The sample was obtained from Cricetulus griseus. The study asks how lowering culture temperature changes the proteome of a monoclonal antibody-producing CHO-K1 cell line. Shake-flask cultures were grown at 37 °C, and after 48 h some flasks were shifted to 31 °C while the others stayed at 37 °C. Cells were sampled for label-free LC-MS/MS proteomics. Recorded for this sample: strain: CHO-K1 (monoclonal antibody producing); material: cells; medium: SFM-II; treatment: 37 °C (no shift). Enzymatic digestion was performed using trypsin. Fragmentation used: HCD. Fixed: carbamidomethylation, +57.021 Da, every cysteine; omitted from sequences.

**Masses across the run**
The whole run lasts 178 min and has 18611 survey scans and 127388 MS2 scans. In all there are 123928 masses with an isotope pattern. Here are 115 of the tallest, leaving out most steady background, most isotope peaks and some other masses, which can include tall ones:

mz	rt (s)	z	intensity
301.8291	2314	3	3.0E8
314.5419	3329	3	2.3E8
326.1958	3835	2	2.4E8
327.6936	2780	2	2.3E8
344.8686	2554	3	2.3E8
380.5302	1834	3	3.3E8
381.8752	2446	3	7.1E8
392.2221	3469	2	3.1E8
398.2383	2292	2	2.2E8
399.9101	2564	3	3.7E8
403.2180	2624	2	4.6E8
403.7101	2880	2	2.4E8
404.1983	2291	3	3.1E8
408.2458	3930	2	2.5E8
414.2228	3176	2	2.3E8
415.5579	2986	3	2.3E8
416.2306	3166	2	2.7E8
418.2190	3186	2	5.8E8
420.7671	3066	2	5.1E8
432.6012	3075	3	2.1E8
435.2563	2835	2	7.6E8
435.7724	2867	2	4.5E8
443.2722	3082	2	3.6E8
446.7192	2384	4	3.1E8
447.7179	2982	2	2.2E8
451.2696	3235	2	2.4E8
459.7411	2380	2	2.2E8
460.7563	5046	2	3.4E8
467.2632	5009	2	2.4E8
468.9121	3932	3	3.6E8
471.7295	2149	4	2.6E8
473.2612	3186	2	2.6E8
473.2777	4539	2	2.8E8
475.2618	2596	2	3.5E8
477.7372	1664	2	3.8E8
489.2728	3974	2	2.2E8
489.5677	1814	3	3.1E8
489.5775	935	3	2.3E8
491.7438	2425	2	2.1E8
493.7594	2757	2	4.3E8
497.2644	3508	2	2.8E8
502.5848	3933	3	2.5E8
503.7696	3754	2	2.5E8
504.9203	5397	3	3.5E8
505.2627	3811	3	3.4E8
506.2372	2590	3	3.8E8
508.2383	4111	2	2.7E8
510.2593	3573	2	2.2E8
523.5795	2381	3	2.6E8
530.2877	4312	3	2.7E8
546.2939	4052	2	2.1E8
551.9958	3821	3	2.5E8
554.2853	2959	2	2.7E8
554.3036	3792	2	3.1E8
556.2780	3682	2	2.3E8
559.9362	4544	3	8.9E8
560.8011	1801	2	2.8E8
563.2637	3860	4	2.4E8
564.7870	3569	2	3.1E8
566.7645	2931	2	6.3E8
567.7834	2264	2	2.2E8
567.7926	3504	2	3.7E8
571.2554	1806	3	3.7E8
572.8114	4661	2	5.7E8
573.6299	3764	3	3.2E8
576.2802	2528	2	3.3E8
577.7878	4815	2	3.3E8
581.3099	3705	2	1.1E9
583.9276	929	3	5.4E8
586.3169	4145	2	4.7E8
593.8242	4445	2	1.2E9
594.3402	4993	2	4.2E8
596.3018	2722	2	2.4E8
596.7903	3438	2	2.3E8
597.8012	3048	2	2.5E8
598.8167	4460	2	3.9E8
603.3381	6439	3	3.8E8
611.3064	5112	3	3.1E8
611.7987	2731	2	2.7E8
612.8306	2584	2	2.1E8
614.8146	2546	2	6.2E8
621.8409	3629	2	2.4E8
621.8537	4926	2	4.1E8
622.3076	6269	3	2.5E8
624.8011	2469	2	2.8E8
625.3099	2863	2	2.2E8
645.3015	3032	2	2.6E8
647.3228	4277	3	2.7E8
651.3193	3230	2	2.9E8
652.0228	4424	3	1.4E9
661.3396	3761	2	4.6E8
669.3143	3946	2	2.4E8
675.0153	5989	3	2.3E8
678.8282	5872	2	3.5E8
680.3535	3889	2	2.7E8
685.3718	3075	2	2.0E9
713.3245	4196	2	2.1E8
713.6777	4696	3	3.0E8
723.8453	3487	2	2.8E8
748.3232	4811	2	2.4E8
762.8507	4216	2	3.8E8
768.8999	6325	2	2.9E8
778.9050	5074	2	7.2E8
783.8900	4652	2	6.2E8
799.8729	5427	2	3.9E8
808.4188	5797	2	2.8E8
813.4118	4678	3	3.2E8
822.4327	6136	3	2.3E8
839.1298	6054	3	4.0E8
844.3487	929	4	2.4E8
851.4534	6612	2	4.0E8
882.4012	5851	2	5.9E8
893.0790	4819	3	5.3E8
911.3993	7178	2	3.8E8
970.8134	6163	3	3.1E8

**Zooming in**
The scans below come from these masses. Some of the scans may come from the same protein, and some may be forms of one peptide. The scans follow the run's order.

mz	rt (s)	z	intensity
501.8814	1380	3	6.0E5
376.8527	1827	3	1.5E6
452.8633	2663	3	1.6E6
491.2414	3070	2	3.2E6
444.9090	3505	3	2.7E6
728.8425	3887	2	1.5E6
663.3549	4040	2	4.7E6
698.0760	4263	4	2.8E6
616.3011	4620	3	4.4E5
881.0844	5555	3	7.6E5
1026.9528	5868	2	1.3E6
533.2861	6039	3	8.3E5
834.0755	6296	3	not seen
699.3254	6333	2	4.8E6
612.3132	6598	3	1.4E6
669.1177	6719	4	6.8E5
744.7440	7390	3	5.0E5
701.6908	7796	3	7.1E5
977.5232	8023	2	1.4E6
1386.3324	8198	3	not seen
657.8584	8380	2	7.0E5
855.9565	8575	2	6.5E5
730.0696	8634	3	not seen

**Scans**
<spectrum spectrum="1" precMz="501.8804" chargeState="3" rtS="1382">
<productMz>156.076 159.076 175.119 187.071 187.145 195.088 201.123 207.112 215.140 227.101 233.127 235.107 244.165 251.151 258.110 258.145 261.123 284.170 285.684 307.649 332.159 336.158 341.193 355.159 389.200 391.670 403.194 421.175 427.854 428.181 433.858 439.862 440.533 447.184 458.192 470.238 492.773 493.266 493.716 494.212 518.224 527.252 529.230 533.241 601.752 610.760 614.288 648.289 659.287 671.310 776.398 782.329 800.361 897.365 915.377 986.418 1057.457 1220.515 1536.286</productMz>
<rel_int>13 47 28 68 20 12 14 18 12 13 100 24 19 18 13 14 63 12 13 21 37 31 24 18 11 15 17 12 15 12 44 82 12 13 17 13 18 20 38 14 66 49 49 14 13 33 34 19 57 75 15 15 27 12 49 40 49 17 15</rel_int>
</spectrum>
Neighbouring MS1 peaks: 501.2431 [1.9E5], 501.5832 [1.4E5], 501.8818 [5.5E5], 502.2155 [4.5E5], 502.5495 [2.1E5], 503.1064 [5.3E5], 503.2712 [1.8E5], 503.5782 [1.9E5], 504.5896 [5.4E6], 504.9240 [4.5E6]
Proposed peptide: ADPYAADEGSGEGHK
Match probability: 99%
Protein: Ubiquitin carboxyl-terminal hydrolase 47 (Usp47, A0A9J7FV92)
Annotation: 233.127 -> internal-PY-CO; 439.862 -> y13+++; 671.310 -> y7+; 187.071 -> b2+; 518.224 -> b5+; 261.123 -> internal-PY; 659.287 -> y13++; 915.377 -> y9+; 527.252 -> y5+; 529.230 -> y11++; 1057.457 -> y11+; 159.076 -> a2+; 986.418 -> y10+; 493.716 -> y10++; 332.159 -> internal-PYA; 614.288 -> y6+; 610.760 -> y12++; 336.158 -> y7++; 800.361 -> y8+; 341.193 -> y3+; 235.107 -> internal-YA; 307.649 -> y6++; 207.112 -> internal-YA-CO; 403.194 -> internal-PYAA; 1220.515 -> y12+; 458.192 -> y9++; 391.670 -> y8-H2O++; 782.329 -> y8-H2O+; 447.184 -> b4+; 601.752 -> y12-H2O++; 258.110 -> internal-AAD; 470.238 -> y4+; 195.088 -> internal-GH; 284.170 -> y2+; 897.365 -> y9-H2O+

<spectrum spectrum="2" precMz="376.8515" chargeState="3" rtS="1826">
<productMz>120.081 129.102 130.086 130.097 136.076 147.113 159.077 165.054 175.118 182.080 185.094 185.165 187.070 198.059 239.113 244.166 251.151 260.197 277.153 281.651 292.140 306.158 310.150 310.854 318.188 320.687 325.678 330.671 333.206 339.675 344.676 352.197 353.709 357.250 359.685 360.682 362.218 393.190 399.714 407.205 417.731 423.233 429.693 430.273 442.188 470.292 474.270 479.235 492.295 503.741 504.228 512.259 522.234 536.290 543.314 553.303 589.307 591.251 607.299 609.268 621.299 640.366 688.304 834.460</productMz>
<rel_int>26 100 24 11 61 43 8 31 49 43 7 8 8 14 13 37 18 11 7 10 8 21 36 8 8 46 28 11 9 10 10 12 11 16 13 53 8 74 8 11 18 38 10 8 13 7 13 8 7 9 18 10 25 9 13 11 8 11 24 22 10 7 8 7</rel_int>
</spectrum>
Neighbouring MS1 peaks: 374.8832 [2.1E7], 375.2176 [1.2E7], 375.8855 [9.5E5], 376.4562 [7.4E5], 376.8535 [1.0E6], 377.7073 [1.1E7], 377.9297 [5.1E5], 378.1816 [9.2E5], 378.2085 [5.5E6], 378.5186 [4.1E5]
Proposed peptide: ATHLPSESMR
Match probability: 99%
Protein: Ubiquitin carboxyl-terminal hydrolase 47 (Usp47, A0A9J7FV92)
Annotation: 393.190 -> y3+; 175.118 -> y1+; 423.233 -> b4+; 310.150 -> b3+; 522.234 -> y4+; 609.268 -> y5+; 306.158 -> y2+; 352.197 -> internal-THL; 591.251 -> y5-H2O+; 589.307 -> b6-H2O+; 688.304 -> y6-H2O+; 292.140 -> b3-H2O+

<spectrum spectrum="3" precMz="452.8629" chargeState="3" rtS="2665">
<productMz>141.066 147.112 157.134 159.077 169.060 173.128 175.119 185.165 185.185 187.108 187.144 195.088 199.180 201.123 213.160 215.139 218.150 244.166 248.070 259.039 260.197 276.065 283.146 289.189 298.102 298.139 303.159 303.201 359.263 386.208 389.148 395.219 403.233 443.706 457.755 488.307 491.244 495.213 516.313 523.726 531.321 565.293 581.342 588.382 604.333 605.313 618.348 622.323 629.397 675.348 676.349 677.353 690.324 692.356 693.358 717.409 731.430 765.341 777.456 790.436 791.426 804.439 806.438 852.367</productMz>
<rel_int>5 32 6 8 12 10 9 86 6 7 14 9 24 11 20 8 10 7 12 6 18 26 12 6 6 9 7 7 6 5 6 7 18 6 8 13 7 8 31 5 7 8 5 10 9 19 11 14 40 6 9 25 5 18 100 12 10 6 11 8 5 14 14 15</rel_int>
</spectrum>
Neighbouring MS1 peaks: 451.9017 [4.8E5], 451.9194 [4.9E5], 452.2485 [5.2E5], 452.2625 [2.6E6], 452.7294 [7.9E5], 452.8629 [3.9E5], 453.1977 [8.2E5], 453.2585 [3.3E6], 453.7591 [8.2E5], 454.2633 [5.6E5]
Proposed peptide: FYGHSCPFEGR
Match probability: 90%
Protein: Methionine--tRNA ligase, mitochondrial (Mars2, G3HL10)
Annotation: 605.313 -> y5+; 852.367 -> y7+; 283.146 -> a2+; 175.119 -> y1+; 495.213 -> y8++; 303.159 -> y5++; 765.341 -> y6+; 523.726 -> y9++
Looks chimeric with: DCLINAAK (2+), giving 147.112 -> y1+; 218.150 -> y2+; 276.065 -> b2+; 289.189 -> y3+; 389.148 -> b3+; 403.233 -> y4+; 516.313 -> y5+; 629.397 -> y6+

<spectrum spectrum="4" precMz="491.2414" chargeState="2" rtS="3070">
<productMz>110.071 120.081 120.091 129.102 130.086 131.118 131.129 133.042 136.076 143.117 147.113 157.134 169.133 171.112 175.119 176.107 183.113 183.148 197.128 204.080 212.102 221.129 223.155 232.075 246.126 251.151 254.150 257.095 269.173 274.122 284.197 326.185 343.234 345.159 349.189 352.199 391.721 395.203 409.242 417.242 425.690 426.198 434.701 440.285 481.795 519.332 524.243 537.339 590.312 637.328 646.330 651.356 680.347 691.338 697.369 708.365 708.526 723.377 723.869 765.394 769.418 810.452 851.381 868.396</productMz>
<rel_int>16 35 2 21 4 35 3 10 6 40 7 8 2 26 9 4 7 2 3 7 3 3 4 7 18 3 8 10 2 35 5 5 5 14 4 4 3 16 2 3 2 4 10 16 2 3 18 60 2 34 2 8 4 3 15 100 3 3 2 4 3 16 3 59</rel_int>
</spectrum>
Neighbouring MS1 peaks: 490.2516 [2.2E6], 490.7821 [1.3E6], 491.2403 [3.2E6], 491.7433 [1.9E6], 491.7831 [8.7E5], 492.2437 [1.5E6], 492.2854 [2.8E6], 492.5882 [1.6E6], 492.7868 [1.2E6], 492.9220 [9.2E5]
Proposed peptide: ICALEGYR
Match probability: 99%
Protein: Asparagine--tRNA ligase, cytoplasmic (Nars1, A0A8C2NAQ1)
Annotation: 708.365 -> y6+; 868.396 -> y7+; 274.122 -> b2+; 637.328 -> y5+; 246.126 -> a2+; 524.243 -> y4+; 395.203 -> y3+; 345.159 -> b3+; 434.701 -> y7++; 133.042 -> imm C(cam); 175.119 -> y1+; 204.080 -> internal-CA-CO; 232.075 -> internal-CA; 136.076 -> imm Y; 691.338 -> y6-NH3+
Looks chimeric with: AVLCPPPVK (2+), giving 147.113 -> y1+; 171.112 -> b2+; 284.197 -> b3+; 343.234 -> y3+; 440.285 -> y4+; 537.339 -> y5+; 697.369 -> y6+; 810.452 -> y7+

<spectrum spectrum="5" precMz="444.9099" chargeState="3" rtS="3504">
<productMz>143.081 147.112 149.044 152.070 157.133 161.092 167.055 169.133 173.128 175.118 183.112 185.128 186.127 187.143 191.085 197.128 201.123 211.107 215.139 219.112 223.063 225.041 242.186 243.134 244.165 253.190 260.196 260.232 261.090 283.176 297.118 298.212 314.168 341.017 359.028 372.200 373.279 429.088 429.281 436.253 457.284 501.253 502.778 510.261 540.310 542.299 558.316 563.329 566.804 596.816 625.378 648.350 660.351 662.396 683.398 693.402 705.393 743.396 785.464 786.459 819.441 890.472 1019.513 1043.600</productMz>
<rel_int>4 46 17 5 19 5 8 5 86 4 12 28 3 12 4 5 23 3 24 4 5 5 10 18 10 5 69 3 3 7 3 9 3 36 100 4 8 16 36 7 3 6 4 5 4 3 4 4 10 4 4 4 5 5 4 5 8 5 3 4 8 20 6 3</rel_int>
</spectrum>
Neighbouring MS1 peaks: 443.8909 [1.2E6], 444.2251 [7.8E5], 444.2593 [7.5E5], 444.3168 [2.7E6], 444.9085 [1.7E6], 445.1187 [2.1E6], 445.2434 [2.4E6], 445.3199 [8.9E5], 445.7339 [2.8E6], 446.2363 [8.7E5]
Proposed peptide: SLLEANFEPGKK
Match probability: 99%
Protein: Ubiquitin carboxyl-terminal hydrolase 47 (Usp47, A0A9J7FV92)
Annotation: 173.128 -> a2+; 147.112 -> y1+; 429.281 -> y4+; 201.123 -> b2+; 890.472 -> y8+; 183.112 -> b2-H2O+; 566.804 -> y10++; 705.393 -> y6+; 819.441 -> y7+; 283.176 -> internal-PGK; 1019.513 -> y9+; 501.253 -> y9-H2O++; 510.261 -> y9++; 540.310 -> y5-H2O+; 314.168 -> internal-LEA

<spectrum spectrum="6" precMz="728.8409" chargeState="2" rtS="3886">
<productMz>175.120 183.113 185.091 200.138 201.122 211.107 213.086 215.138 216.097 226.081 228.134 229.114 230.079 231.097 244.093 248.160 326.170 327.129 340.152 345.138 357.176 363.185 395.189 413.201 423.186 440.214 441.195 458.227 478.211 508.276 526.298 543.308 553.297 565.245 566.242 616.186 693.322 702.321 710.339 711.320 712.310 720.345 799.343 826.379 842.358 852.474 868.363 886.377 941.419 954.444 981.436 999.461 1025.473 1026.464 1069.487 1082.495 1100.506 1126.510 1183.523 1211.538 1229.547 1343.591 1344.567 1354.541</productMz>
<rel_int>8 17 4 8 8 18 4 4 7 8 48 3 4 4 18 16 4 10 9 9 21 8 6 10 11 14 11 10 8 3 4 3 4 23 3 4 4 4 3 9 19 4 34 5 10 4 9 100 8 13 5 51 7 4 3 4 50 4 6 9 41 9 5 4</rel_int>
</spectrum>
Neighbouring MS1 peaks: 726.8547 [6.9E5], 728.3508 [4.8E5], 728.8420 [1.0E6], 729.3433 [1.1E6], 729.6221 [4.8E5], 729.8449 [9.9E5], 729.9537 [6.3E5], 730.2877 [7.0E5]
Proposed peptide: LNETLSSFSDDTK
Match probability: 99%
Protein: Ubiquitin carboxyl-terminal hydrolase 47 (Usp47, A0A9J7FV92)
Annotation: 886.377 -> y8+; 999.461 -> y9+; 1100.506 -> y10+; 228.134 -> b2+; 1229.547 -> y11+; 799.343 -> y7+; 565.245 -> y5+; 357.176 -> b3+; 712.310 -> y6+; 211.107 -> b2-NH3+; 244.093 -> internal-NE; 183.113 -> internal-LS-H2O; 248.160 -> y2+; 440.214 -> b4-H2O+; 441.195 -> b4-NH3+; 327.129 -> internal-NET-H2O; 458.227 -> b4+; 1211.538 -> y11-H2O+; 345.138 -> internal-NET; 340.152 -> b3-NH3+; 1343.591 -> y12+; 868.363 -> y8-H2O+; 226.081 -> internal-NE-H2O; 200.138 -> a2+; 478.211 -> y4+; 201.122 -> internal-LS; 363.185 -> y3+; 216.097 -> internal-NE-CO; 231.097 -> internal-ET; 1082.495 -> y10-H2O+; 213.086 -> internal-ET-H2O; 215.138 -> internal-TL; 553.297 -> b5-H2O+

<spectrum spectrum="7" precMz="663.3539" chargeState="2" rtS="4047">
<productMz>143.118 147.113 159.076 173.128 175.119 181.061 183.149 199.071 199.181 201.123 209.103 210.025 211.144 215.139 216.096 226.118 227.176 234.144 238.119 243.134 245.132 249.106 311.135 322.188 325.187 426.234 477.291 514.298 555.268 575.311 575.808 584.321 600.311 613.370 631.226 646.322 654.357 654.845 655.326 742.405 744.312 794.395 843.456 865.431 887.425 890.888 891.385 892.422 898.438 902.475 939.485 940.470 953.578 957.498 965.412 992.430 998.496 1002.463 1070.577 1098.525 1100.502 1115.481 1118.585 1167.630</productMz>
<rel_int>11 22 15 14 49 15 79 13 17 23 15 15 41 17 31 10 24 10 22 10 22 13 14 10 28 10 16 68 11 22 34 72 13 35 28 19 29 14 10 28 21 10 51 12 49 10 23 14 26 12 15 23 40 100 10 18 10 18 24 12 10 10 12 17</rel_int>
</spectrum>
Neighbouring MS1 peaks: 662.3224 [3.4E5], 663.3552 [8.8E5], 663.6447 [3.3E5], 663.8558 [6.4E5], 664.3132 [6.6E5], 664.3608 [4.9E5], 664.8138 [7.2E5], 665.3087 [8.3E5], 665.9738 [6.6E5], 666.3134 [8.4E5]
Proposed peptide: GTPLNTEVPLER
Match probability: 99%
Protein: Pyruvate carboxylase (Pc, A0A8C2LM04)
Annotation: 957.498 -> y8+; 183.149 -> internal-PL-CO; 584.321 -> y10++; 514.298 -> y4+; 843.456 -> y7+; 175.119 -> y1+; 211.144 -> internal-PL; 613.370 -> y5+; 575.808 -> y10-NH3++; 216.096 -> internal-NT; 325.187 -> internal-PLN; 742.405 -> y6+; 1070.577 -> y9+; 940.470 -> y8-NH3+; 238.119 -> b3-H2O+; 575.311 -> y10-H2O++; 215.139 -> internal-LE-CO; 1167.630 -> y10+; 939.485 -> y8-H2O+; 159.076 -> b2+; 654.845 -> p-NH3++; 243.134 -> internal-LE; 426.234 -> internal-TPLN; 794.395 -> b8-H2O+

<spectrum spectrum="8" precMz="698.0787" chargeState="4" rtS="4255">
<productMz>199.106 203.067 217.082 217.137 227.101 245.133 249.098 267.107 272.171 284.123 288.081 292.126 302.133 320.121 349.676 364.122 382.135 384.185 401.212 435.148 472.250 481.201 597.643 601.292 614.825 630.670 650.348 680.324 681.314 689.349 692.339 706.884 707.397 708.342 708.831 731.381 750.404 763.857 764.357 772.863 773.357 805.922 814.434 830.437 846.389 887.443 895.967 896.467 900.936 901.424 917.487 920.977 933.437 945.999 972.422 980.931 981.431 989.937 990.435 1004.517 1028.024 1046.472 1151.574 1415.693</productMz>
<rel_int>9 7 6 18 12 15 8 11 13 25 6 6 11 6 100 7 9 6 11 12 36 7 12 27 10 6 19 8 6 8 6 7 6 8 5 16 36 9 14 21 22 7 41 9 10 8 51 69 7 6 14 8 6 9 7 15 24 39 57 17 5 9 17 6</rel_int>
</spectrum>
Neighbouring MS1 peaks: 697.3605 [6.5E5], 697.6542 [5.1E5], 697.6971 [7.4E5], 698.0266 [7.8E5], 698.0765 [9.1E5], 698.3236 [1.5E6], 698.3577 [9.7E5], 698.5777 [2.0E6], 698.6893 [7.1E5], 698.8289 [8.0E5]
Proposed peptide: EHDVKKEDGTLYEFGDDIPEAPER
Match probability: 90%
Protein: Asparagine--tRNA ligase, cytoplasmic (Nars1, A0A8C2NAQ1)
Annotation: 349.676 -> y6++; 990.435 -> b17++ isotope; 989.937 -> b17++; 472.250 -> y4+; 601.292 -> y5+; 981.431 -> b17-NH3++; 773.357 -> b20+++; 772.863 -> b13++; 980.931 -> b17-H2O++; 764.357 -> b13-NH3++; 435.148 -> internal-FGDD; 227.101 -> internal-PE; 401.212 -> y3+; 267.107 -> b2+; 846.389 -> b14++; 763.857 -> b13-H2O++; 1046.472 -> b18++; 199.106 -> internal-PE-CO; 382.135 -> b3+; 680.324 -> y6-H2O+; 708.342 -> b12++; 249.098 -> b2-H2O+; 481.201 -> b4+; 364.122 -> b3-H2O+; 320.121 -> internal-FGD; 288.081 -> internal-GDD; 384.185 -> y3-NH3+; 681.314 -> y6-NH3+; 1415.693 -> b12+

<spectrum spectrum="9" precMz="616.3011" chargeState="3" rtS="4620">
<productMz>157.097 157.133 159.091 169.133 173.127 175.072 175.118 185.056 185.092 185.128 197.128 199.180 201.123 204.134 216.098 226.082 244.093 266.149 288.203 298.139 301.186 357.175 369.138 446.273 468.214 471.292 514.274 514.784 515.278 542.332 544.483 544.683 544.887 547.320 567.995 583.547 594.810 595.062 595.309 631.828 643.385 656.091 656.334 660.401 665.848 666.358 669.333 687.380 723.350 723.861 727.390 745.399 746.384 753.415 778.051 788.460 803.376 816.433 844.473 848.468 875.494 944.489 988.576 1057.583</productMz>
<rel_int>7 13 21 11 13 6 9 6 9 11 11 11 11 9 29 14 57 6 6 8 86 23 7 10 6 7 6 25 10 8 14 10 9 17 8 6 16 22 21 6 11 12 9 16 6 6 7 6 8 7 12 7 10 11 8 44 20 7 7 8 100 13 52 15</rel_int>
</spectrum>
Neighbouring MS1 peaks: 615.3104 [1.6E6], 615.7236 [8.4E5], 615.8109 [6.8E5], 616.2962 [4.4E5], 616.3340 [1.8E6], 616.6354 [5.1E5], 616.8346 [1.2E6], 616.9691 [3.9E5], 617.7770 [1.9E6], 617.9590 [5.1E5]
Proposed peptide: AAVCDCILQEHVYLR
Match probability: 90%
Protein: 28S ribosomal protein S30 (H671_2g6881, A0A061IG64)
Annotation: 803.376 -> y12++; 1057.583 -> y8+; 944.489 -> y7+; 175.118 -> y1+; 816.433 -> y6+; 665.848 -> y10++; 288.203 -> y2+

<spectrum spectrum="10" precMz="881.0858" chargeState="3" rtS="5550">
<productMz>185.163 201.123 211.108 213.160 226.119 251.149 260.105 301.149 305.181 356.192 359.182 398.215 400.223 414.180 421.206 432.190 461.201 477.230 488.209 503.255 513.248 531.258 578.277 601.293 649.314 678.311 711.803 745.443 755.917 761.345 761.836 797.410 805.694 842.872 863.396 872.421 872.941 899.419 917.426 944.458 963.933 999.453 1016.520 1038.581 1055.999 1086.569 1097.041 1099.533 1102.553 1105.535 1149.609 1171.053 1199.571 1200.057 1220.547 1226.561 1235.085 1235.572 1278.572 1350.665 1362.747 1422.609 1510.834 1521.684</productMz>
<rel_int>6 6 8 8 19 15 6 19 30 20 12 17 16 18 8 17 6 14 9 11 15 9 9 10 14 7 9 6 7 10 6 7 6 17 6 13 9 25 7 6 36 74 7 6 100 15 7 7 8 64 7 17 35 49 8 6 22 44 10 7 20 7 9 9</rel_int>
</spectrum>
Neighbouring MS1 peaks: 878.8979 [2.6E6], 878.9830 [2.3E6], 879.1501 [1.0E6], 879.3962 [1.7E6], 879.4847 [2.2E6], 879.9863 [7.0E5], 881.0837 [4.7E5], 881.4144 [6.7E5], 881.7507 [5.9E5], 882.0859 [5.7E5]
Proposed peptide: ATAGMVLAELYVSDREGNDATGDGTK
Match probability: 99%
Protein: Asparagine--tRNA ligase, cytoplasmic (Nars1, A0A8C2NAQ1)
Annotation: 1055.999 -> y20++; 999.453 -> y19++; 1105.535 -> y21++; 963.933 -> y18++; 1199.571 -> y23++; 305.181 -> y3+; 899.419 -> y17++; 1235.085 -> y24++; 301.149 -> b4+; 226.119 -> b3-H2O+; 414.180 -> b5-H2O+; 842.872 -> y16++; 432.190 -> b5+; 1171.053 -> y22++; 513.248 -> b6-H2O+; 477.230 -> y5+; 649.314 -> y7+; 761.345 -> y15++; 531.258 -> b6+; 488.209 -> internal-SDRE; 1521.684 -> y15+; 578.277 -> y6+; 711.803 -> y14++; 1220.547 -> y12+; 1102.553 -> b11-H2O+; 213.160 -> internal-VL; 1422.609 -> y14+; 185.163 -> internal-VL-CO; 260.105 -> internal-AGM; 1226.561 -> y24-NH3++

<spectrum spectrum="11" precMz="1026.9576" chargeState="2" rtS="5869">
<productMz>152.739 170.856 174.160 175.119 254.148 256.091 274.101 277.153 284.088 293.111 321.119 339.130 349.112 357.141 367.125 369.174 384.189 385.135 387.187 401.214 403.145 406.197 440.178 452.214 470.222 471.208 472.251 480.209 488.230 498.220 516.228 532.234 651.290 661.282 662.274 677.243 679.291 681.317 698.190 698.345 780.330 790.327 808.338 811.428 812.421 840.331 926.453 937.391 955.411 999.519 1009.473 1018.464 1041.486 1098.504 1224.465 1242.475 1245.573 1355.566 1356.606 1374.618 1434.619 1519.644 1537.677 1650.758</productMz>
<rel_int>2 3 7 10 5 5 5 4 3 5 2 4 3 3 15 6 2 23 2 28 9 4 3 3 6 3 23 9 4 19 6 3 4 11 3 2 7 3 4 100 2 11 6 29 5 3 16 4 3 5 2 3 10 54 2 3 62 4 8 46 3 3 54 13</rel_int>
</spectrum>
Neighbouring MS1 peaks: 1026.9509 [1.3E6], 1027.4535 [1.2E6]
Compared with scan 8, this peptide measures about 736.39 Da lighter. Recurring here: scan 8's y3+ and y4+. Moved by the same mass: scan 8's b12+ to 679.291 (b6+ here).
Proposed peptide: EDGTLYEFGDDIPEAPER
Match probability: 99%
Protein: Asparagine--tRNA ligase, cytoplasmic (Nars1, A0A8C2NAQ1)
Annotation: 698.345 -> y6+; 1245.573 -> y11+; 1098.504 -> y10+; 1537.677 -> y13+; 1374.618 -> y12+; 811.428 -> y7+; 401.214 -> y3+; 472.251 -> y4+; 385.135 -> b4-H2O+; 498.220 -> b5-H2O+; 926.453 -> y8+; 1650.758 -> y14+; 661.282 -> b6-H2O+; 790.327 -> b7-H2O+; 1041.486 -> y9+; 175.119 -> y1+; 403.145 -> b4+; 1356.606 -> y12-H2O+; 679.291 -> b6+; 516.228 -> b5+; 808.338 -> b7+; 293.111 -> internal-YE; 274.101 -> a3+; 937.391 -> b8-H2O+; 1355.566 -> b12+; 406.197 -> internal-LYE; 277.153 -> internal-LY; 1242.475 -> b11+; 955.411 -> b8+; 440.178 -> internal-YEF; 681.317 -> y6-NH3+; 284.088 -> b3-H2O+; 1434.619 -> b13-H2O+; 384.189 -> y3-NH3+; 387.187 -> internal-DGTL; 1224.465 -> b11-H2O+

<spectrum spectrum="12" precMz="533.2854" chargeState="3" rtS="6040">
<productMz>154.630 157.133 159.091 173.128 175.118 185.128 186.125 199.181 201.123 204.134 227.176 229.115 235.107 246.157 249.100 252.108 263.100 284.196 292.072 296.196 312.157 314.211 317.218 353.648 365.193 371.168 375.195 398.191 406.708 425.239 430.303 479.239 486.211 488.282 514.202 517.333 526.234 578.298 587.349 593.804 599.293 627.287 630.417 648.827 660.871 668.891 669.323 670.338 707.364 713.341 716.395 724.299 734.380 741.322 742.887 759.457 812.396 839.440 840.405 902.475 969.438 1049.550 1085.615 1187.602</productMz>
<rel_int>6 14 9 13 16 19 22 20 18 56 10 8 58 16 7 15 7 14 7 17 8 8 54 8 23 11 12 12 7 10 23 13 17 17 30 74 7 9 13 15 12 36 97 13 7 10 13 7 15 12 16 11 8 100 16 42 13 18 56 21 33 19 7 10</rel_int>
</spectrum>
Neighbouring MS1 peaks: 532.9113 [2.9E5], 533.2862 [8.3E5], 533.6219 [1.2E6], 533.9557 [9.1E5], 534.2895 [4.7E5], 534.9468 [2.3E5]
Proposed peptide: LAVQHFWEVLEAR
Match probability: 99%
Protein: Methionine--tRNA ligase, mitochondrial (Mars2, G3HL10)
Annotation: 902.475 -> y7+; 1049.550 -> y8+; 185.128 -> b2+; 488.282 -> y4+; 716.395 -> y6+; 246.157 -> y2+; 742.887 -> y12++; 175.118 -> y1+; 593.804 -> y9++; 707.364 -> y11++; 157.133 -> a2+; 284.196 -> b3+; 587.349 -> y5+; 648.827 -> y10-H2O++; 375.195 -> y3+; 159.091 -> imm W; 734.380 -> y12-NH3++

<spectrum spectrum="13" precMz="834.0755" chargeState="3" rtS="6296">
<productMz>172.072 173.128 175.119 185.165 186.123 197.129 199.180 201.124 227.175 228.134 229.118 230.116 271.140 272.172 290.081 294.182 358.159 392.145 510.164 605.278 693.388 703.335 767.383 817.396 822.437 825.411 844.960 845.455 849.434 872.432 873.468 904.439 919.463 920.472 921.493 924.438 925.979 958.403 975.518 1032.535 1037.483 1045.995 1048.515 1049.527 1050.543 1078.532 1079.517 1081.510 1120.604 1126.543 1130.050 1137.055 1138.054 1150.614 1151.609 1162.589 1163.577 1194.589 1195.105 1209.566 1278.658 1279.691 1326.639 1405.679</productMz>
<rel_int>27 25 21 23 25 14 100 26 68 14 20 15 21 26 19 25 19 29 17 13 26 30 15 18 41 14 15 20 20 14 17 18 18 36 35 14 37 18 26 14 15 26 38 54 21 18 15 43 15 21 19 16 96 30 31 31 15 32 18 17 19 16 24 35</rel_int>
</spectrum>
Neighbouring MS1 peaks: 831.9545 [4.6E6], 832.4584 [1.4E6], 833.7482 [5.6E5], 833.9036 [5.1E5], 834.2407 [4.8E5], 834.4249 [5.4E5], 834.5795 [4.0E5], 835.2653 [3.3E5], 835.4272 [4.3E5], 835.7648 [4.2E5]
Proposed peptide: GYCEVTTPTLVQTQ(+0.98)VEGGATLFK
Match probability: 50%
Other possibilities: GYCEVTTPTLVQTQVEGGATLFK via the M+1 peak (20%); GYCEVTTPTLVQ(+0.98)TQVEGGATLFK (10%)
Protein: Asparagine--tRNA ligase, cytoplasmic (Nars1, A0A8C2NAQ1), if the peptide is right
Annotation under the best match: 822.437 -> y8+; 921.493 -> y9+; 1151.609 -> y11+; 693.388 -> y7+; 294.182 -> y2+; 1050.543 -> y10+; 845.455 -> y16++; 510.164 -> b4+; 1032.535 -> y10-H2O+

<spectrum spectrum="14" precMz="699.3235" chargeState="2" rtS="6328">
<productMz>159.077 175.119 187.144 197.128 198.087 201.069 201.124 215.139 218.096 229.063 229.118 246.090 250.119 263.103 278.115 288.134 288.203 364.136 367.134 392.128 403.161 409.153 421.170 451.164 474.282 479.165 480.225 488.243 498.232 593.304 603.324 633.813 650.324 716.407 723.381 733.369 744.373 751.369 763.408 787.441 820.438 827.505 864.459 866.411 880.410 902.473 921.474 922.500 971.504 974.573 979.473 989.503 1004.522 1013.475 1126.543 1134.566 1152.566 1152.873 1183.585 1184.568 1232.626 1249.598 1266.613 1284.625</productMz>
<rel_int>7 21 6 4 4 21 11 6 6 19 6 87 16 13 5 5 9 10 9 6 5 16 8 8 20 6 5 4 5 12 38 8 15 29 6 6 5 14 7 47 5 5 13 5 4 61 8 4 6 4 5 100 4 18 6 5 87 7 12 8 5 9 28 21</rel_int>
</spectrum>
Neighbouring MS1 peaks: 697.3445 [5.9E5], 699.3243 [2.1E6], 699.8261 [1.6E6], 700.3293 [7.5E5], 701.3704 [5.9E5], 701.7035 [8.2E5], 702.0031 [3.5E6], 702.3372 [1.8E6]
Proposed peptide: MNYSDAIEWLR
Match probability: 90%
Protein: Asparagine--tRNA ligase, cytoplasmic (Nars1, A0A8C2NAQ1)
Annotation: 989.503 -> y8+; 1152.566 -> y9+; 246.090 -> b2+; 902.473 -> y7+; 787.441 -> y6+; 603.324 -> y4+; 716.407 -> y5+; 1266.613 -> y10+; 175.119 -> y1+; 474.282 -> y3+; 229.063 -> b2-NH3+; 409.153 -> b3+; 250.119 -> internal-NY-CO; 288.203 -> y2+; 633.813 -> y10++; 218.096 -> a2+; 392.128 -> b3-NH3+; 1134.566 -> y9-H2O+; 278.115 -> internal-NY

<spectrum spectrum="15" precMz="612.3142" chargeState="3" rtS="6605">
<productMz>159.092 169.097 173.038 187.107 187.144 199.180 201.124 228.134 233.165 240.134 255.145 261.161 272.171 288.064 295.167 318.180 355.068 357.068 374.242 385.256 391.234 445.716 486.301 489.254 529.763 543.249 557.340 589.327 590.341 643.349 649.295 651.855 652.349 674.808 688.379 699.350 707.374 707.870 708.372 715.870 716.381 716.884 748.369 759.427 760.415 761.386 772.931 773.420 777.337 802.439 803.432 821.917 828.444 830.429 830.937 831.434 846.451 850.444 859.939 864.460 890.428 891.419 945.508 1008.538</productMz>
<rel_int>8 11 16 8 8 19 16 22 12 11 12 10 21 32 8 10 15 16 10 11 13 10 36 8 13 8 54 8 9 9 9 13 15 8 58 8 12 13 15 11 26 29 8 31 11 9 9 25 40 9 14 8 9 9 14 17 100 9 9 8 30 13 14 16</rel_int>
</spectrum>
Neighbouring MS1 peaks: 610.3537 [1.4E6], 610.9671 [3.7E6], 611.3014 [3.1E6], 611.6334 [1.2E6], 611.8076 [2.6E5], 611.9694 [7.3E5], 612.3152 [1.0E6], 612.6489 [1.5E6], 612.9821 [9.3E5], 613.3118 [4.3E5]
Proposed peptide: VQAEDYALVSAMATLPR
Match probability: 99%
Protein: Methionine--tRNA ligase, mitochondrial (Mars2, G3HL10)
Annotation: 846.451 -> y8+; 688.379 -> y6+; 557.340 -> y5+; 777.337 -> b7+; 486.301 -> y4+; 759.427 -> y7+; 890.428 -> b8+; 228.134 -> b2+; 272.171 -> y2+; 945.508 -> y9+; 255.145 -> y2-NH3+; 169.097 -> internal-VS-H2O; 385.256 -> y3+; 859.939 -> y16-NH3++; 828.444 -> y8-H2O+; 543.249 -> b5+; 187.107 -> internal-VS

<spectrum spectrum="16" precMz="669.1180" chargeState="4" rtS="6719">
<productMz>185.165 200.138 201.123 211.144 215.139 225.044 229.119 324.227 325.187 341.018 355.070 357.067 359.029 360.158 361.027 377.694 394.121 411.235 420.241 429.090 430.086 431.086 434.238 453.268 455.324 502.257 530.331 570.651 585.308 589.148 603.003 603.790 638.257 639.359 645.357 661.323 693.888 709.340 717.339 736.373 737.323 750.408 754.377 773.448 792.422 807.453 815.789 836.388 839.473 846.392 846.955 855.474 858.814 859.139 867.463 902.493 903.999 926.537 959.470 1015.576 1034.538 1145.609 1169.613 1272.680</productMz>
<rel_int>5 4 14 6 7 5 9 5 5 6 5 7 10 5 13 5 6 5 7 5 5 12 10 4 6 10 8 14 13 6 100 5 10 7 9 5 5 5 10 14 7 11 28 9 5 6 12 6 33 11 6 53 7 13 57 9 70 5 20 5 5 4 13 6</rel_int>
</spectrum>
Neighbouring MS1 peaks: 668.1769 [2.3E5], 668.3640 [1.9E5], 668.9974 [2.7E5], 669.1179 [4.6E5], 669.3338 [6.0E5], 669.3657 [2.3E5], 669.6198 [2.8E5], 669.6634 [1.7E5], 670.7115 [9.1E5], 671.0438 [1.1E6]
Proposed peptide: VEGRPGASLPPLNLQELEKDLIER
Match probability: 99%
Protein: Pyruvate carboxylase (Pc, A0A8C2LM04)
Annotation: 603.003 -> y15+++; 903.999 -> y15++; 867.463 -> b9+; 855.474 -> y14++; 839.473 -> a9+; 754.377 -> b8+; 570.651 -> y14+++; 201.123 -> a2+; 736.373 -> b8-H2O+; 815.789 -> y22+++; 750.408 -> y12++; 434.238 -> b9++; 229.119 -> b2+; 902.493 -> y7+; 645.357 -> y5+; 773.448 -> y6+; 530.331 -> y4+; 211.144 -> internal-LP; 846.955 -> y14-NH3++; 1272.680 -> y10+; 325.187 -> internal-PLN; 1015.576 -> y8+; 377.694 -> b8++

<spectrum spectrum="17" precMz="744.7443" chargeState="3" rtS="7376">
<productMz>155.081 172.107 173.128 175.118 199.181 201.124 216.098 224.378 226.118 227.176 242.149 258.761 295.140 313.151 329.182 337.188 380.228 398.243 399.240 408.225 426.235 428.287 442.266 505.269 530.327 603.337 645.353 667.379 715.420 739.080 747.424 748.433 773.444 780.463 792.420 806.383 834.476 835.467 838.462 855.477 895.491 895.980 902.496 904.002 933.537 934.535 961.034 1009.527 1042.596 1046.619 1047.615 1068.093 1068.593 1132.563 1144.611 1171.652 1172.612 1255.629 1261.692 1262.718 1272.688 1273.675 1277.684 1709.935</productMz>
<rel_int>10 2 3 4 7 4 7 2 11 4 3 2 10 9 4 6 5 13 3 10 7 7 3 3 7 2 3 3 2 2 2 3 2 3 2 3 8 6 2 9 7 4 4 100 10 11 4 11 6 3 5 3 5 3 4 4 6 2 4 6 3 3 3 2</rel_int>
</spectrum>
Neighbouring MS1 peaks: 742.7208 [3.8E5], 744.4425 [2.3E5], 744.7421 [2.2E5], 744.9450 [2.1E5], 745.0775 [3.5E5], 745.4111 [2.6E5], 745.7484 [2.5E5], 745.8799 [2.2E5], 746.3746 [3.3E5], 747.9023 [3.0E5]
Compared with scan 16, this peptide measures about 441.23 Da lighter. The peaks in common include that scan's y4+, y5+, y6+, y7+, y10+, y14++ and y15++. Moved by the same mass: that scan's b8+ to 313.151 (b4+ here), b9+ to 426.235 (b5+ here).
Proposed peptide: PGASLPPLNLQELEKDLIER
Match probability: 99%
Protein: Pyruvate carboxylase (Pc, A0A8C2LM04)
Annotation: 904.002 -> y15++; 398.243 -> a5+; 226.118 -> b3+; 408.225 -> b5-H2O+; 295.140 -> b4-H2O+; 155.081 -> b2+; 313.151 -> b4+; 855.477 -> y14++; 216.098 -> internal-GAS; 426.235 -> b5+; 199.181 -> internal-LI-CO; 530.327 -> y4+; 895.491 -> y15-NH3++; 1068.593 -> y19++ isotope; 201.124 -> internal-SL; 175.118 -> y1+; 1144.611 -> y9+; 329.182 -> internal-GASL; 227.176 -> internal-LI; 902.496 -> y7+; 505.269 -> b6-H2O+; 173.128 -> internal-SL-CO; 645.353 -> y5+; 242.149 -> internal-LQ; 1272.688 -> y10+; 1068.093 -> y19++; 399.240 -> y3-H2O+; 773.444 -> y6+; 1255.629 -> y10-NH3+; 1709.935 -> y14+; 715.420 -> b8-H2O+; 739.080 -> p-NH3+++

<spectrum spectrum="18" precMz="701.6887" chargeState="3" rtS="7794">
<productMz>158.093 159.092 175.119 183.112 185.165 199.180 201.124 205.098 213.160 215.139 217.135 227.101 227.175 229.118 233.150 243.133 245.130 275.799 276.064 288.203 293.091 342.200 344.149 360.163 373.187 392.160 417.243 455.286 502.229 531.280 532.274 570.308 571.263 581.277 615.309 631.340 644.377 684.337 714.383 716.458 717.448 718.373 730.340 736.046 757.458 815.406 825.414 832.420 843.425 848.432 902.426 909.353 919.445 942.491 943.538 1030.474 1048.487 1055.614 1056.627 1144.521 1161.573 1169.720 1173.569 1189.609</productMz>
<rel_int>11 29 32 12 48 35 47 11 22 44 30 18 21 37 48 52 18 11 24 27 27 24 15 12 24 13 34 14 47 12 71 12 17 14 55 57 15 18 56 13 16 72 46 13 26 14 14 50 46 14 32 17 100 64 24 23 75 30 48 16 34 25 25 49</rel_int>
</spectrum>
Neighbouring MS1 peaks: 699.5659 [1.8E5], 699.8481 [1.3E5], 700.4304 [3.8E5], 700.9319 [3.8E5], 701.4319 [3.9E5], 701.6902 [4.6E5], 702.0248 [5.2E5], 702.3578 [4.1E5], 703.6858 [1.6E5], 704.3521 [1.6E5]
Proposed peptide: LDPFQELVLESNSVDELR
Match probability: 99%
Protein: Ubiquitin carboxyl-terminal hydrolase 47 (Usp47, A0A9J7FV92)
Annotation: 919.445 -> y8+; 1048.487 -> y9+; 718.373 -> y6+; 532.274 -> y4+; 942.491 -> b8+; 631.340 -> y5+; 714.383 -> internal-PFQELV; 615.309 -> internal-PFQEL; 243.133 -> internal-EL; 832.420 -> y7+; 185.165 -> internal-LV-CO; 502.229 -> internal-PFQE; 201.124 -> a2+; 730.340 -> b6+; 843.425 -> b7+; 215.139 -> internal-EL-CO; 229.118 -> b2+; 1161.573 -> y10+; 417.243 -> y3+; 902.426 -> y8-NH3+; 175.119 -> y1+; 217.135 -> internal-PF-CO; 288.203 -> y2+; 373.187 -> internal-PFQ; 342.200 -> internal-ELV; 1030.474 -> y9-H2O+; 213.160 -> internal-LV; 245.130 -> internal-PF; 455.286 -> internal-ELVL; 825.414 -> b7-H2O+; 158.093 -> y1-NH3+

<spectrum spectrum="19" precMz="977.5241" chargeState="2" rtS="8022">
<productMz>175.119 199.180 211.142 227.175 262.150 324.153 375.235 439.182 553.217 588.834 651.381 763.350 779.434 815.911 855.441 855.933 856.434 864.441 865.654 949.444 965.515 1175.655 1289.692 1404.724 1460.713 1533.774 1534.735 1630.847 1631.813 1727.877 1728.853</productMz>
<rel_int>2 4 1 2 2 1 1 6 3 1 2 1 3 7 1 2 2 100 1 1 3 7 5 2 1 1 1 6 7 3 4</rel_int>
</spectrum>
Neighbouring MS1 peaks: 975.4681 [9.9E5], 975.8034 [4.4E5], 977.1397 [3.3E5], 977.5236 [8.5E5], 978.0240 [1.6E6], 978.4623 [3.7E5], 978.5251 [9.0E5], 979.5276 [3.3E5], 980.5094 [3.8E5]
Proposed peptide: LLPPEDNPLWQYLLSR
Match probability: 99%
Protein: Catechol O-methyltransferase domain-containing protein 1 (Comtd1, G3GWR3)
Annotation: 864.441 -> y14++; 1175.655 -> y9+; 815.911 -> y13++; 439.182 -> internal-PPED; 1289.692 -> y10+; 199.180 -> a2+; 1727.877 -> y14+; 779.434 -> y6+; 965.515 -> y7+; 856.434 -> y14-NH3++ isotope; 1404.724 -> y11+; 175.119 -> y1+; 227.175 -> b2+; 651.381 -> y5+; 262.150 -> y2+; 855.933 -> y14-NH3++; 324.153 -> internal-PPE; 375.235 -> y3+; 1533.774 -> y12+; 855.441 -> y14-H2O++; 211.142 -> internal-LP

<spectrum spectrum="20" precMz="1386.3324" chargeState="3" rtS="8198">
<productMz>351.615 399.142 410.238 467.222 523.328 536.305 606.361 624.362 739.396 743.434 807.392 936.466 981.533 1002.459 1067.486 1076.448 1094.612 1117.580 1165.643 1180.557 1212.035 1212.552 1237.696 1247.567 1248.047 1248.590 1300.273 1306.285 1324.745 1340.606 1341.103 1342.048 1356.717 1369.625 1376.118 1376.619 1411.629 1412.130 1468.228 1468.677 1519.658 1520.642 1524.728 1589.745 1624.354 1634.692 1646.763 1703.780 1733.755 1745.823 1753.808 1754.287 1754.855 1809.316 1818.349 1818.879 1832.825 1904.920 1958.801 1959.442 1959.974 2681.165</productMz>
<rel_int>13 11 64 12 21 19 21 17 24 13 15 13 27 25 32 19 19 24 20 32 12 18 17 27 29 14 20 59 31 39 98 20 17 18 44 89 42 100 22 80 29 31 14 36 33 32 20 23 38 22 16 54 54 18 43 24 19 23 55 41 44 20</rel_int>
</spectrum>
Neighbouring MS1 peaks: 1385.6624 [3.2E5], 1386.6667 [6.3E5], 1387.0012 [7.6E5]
Proposed peptide: LQPALQTLDELLAAGEAGTFDVAVVDADKENCTAYYER
Match probability: 90%
Protein: Catechol O-methyltransferase domain-containing protein 1 (Comtd1, G3GWR3)
Annotation: 1412.130 -> y26++ isotope; 1341.103 -> y24++ isotope; 1376.619 -> y25++ isotope; 410.238 -> b4+; 1376.118 -> y25++; 1411.629 -> y26++; 1340.606 -> y24++; 1733.755 -> y14+; 1634.692 -> y13+; 1519.658 -> y12+; 1247.567 -> y22++; 523.328 -> b5+; 1646.763 -> y30++; 1832.825 -> y15+; 1076.448 -> y8+; 1809.316 -> y33-NH3++; 1753.808 -> y32++; 1524.728 -> y28++; 1212.035 -> y21++; 467.222 -> y3+

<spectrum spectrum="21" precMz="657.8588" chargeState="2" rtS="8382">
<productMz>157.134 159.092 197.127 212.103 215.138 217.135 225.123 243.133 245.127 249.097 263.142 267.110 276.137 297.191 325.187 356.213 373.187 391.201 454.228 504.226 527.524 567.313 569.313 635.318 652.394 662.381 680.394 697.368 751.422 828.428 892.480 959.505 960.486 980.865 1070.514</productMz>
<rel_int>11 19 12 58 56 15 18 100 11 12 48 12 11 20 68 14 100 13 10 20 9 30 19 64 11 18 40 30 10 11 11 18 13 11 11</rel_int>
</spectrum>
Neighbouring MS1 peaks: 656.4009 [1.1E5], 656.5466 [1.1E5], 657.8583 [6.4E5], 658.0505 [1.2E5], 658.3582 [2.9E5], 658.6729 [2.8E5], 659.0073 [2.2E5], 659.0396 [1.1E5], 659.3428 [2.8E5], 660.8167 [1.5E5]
Proposed peptide: ELIPNIPFQML
Match probability: 99%
Protein: Pyruvate carboxylase (Pc, A0A8C2LM04)
Annotation: 243.133 -> b2+; 373.187 -> y3-H2O+; 325.187 -> internal-IPN; 635.318 -> y5+; 212.103 -> internal-PN; 215.138 -> a2+; 263.142 -> y2+; 680.394 -> b6+; 697.368 -> internal-PNIPFQ; 567.313 -> b5+; 504.226 -> internal-PFQM; 959.505 -> y8+; 225.123 -> b2-H2O+; 662.381 -> b6-H2O+; 217.135 -> internal-PF-CO; 356.213 -> b3+; 391.201 -> y3+; 245.127 -> internal-PF

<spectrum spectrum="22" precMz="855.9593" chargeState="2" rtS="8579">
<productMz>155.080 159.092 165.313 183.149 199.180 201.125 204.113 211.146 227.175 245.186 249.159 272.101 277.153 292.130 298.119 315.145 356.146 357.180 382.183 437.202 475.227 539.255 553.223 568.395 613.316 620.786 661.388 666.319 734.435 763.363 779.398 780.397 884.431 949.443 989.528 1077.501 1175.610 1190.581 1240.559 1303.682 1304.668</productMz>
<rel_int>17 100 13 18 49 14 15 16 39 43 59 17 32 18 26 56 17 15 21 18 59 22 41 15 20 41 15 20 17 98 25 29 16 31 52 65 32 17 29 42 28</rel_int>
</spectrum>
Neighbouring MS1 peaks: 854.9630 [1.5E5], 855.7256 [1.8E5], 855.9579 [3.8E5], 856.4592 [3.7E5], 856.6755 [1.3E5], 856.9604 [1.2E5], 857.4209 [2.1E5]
Proposed peptide: LLPPEDNPLWQYLL
Match probability: 85%
Protein: Catechol O-methyltransferase domain-containing protein 1 (Comtd1, G3GWR3)
Annotation: 159.092 -> imm W; 989.528 -> b9+; 199.180 -> a2+; 245.186 -> y2+; 1303.682 -> b11+; 553.223 -> internal-PPEDN; 227.175 -> b2+; 1175.610 -> b10+; 779.398 -> b7+

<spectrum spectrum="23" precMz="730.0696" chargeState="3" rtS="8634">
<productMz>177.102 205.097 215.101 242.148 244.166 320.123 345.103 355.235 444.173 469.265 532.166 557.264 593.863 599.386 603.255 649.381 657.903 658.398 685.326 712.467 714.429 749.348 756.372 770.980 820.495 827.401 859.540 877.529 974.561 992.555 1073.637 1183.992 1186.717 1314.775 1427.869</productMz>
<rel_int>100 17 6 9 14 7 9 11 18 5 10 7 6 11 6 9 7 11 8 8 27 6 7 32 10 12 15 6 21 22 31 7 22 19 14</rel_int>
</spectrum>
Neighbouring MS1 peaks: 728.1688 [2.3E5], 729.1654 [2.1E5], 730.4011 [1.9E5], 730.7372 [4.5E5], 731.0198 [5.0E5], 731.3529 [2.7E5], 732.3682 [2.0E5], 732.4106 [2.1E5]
Proposed peptide: GFDDNVLLQIVDFLLNKPK
Match probability: 99%
Protein: 28S ribosomal protein S30 (H671_2g6881, A0A061IG64)
Annotation: 177.102 -> a2+; 770.980 -> y13++; 1073.637 -> y9+; 714.429 -> y12++; 992.555 -> y17++; 1186.717 -> y10+; 974.561 -> y8+; 1314.775 -> y11+; 444.173 -> internal-DDNV; 205.097 -> b2+; 859.540 -> y7+; 244.166 -> y2+; 1427.869 -> y12+; 599.386 -> y5+; 355.235 -> y3-NH3+; 532.166 -> b5-NH3+; 820.495 -> y14++; 345.103 -> internal-DDN; 242.148 -> internal-LQ; 649.381 -> y11-NH3++; 712.467 -> y6+; 320.123 -> b3+; 657.903 -> y11++; 877.529 -> y15++; 593.863 -> y10++; 215.101 -> internal-VD

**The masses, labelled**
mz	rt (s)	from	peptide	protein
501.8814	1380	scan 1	ADPYAADEGSGEGHK	Usp47
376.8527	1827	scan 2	ATHLPSESMR	Usp47
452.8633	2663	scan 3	FYGHSCPFEGR	Mars2
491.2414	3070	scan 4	ICALEGYR	Nars1
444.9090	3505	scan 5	SLLEANFEPGKK	Usp47
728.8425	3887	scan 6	LNETLSSFSDDTK	Usp47
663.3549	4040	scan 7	GTPLNTEVPLER	Pyruvate carboxylase (A0A8C2LM04)
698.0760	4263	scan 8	EHDVKKEDGTLYEFGDDIPEAPER	Nars1
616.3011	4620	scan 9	AAVCDCILQEHVYLR	28S ribosomal protein S30 (A0A061IG64)
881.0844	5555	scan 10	ATAGMVLAELYVSDREGNDATGDGTK	Nars1
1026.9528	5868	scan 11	EDGTLYEFGDDIPEAPER	Nars1
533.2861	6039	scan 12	LAVQHFWEVLEAR	Mars2
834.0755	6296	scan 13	GYCEVTTPTLVQTQ(+0.98)VEGGATLFK (only a guess)	Nars1, if the peptide is right
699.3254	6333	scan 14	MNYSDAIEWLR	Nars1
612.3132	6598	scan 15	VQAEDYALVSAMATLPR	Mars2
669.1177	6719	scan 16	VEGRPGASLPPLNLQELEKDLIER	Pyruvate carboxylase (A0A8C2LM04)
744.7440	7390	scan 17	PGASLPPLNLQELEKDLIER	Pyruvate carboxylase (A0A8C2LM04)
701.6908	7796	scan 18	LDPFQELVLESNSVDELR	Usp47
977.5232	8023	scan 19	LLPPEDNPLWQYLLSR	Comtd1
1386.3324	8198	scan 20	LQPALQTLDELLAAGEAGTFDVAVVDADKENCTAYYER	Comtd1
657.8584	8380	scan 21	ELIPNIPFQML	Pyruvate carboxylase (A0A8C2LM04)
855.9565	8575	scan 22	LLPPEDNPLWQYLL	Comtd1
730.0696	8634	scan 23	GFDDNVLLQIVDFLLNKPK	28S ribosomal protein S30 (A0A061IG64)

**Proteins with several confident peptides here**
- Scans 1, 2, 5, 6 and 18: 5 peptides of Ubiquitin carboxyl-terminal hydrolase 47 (Usp47, A0A9J7FV92). These scans cover residues 91-102, 752-761, 1036-1050, 1097-1109 and 1239-1256 of its 1375 residues.
- Scans 3, 12 and 15: 3 peptides of Methionine--tRNA ligase, mitochondrial (Mars2, G3HL10). These scans cover residues 138-150, 435-451 and 550-560 of its 586 residues.
- Scans 4, 8, 10, 11 and 14: 5 peptides of Asparagine--tRNA ligase, cytoplasmic (Nars1, A0A8C2NAQ1). These scans cover residues 8-33, 128-135 and 402-436 of its 559 residues. Scan 13 may belong here too.
- Scans 7, 16, 17 and 21: 4 peptides of Pyruvate carboxylase (Pc, A0A8C2LM04). These scans cover residues 633-643, 820-831 and 975-998 of its 1179 residues.
- Scans 9 and 23: 2 peptides of 28S ribosomal protein S30 (H671_2g6881, A0A061IG64). These scans cover residues 135-149 and 415-433 of its 451 residues.
- Scans 19, 20 and 22: 3 peptides of Catechol O-methyltransferase domain-containing protein 1 (Comtd1, G3GWR3). These scans cover residues 46-61 and 160-197 of its 262 residues.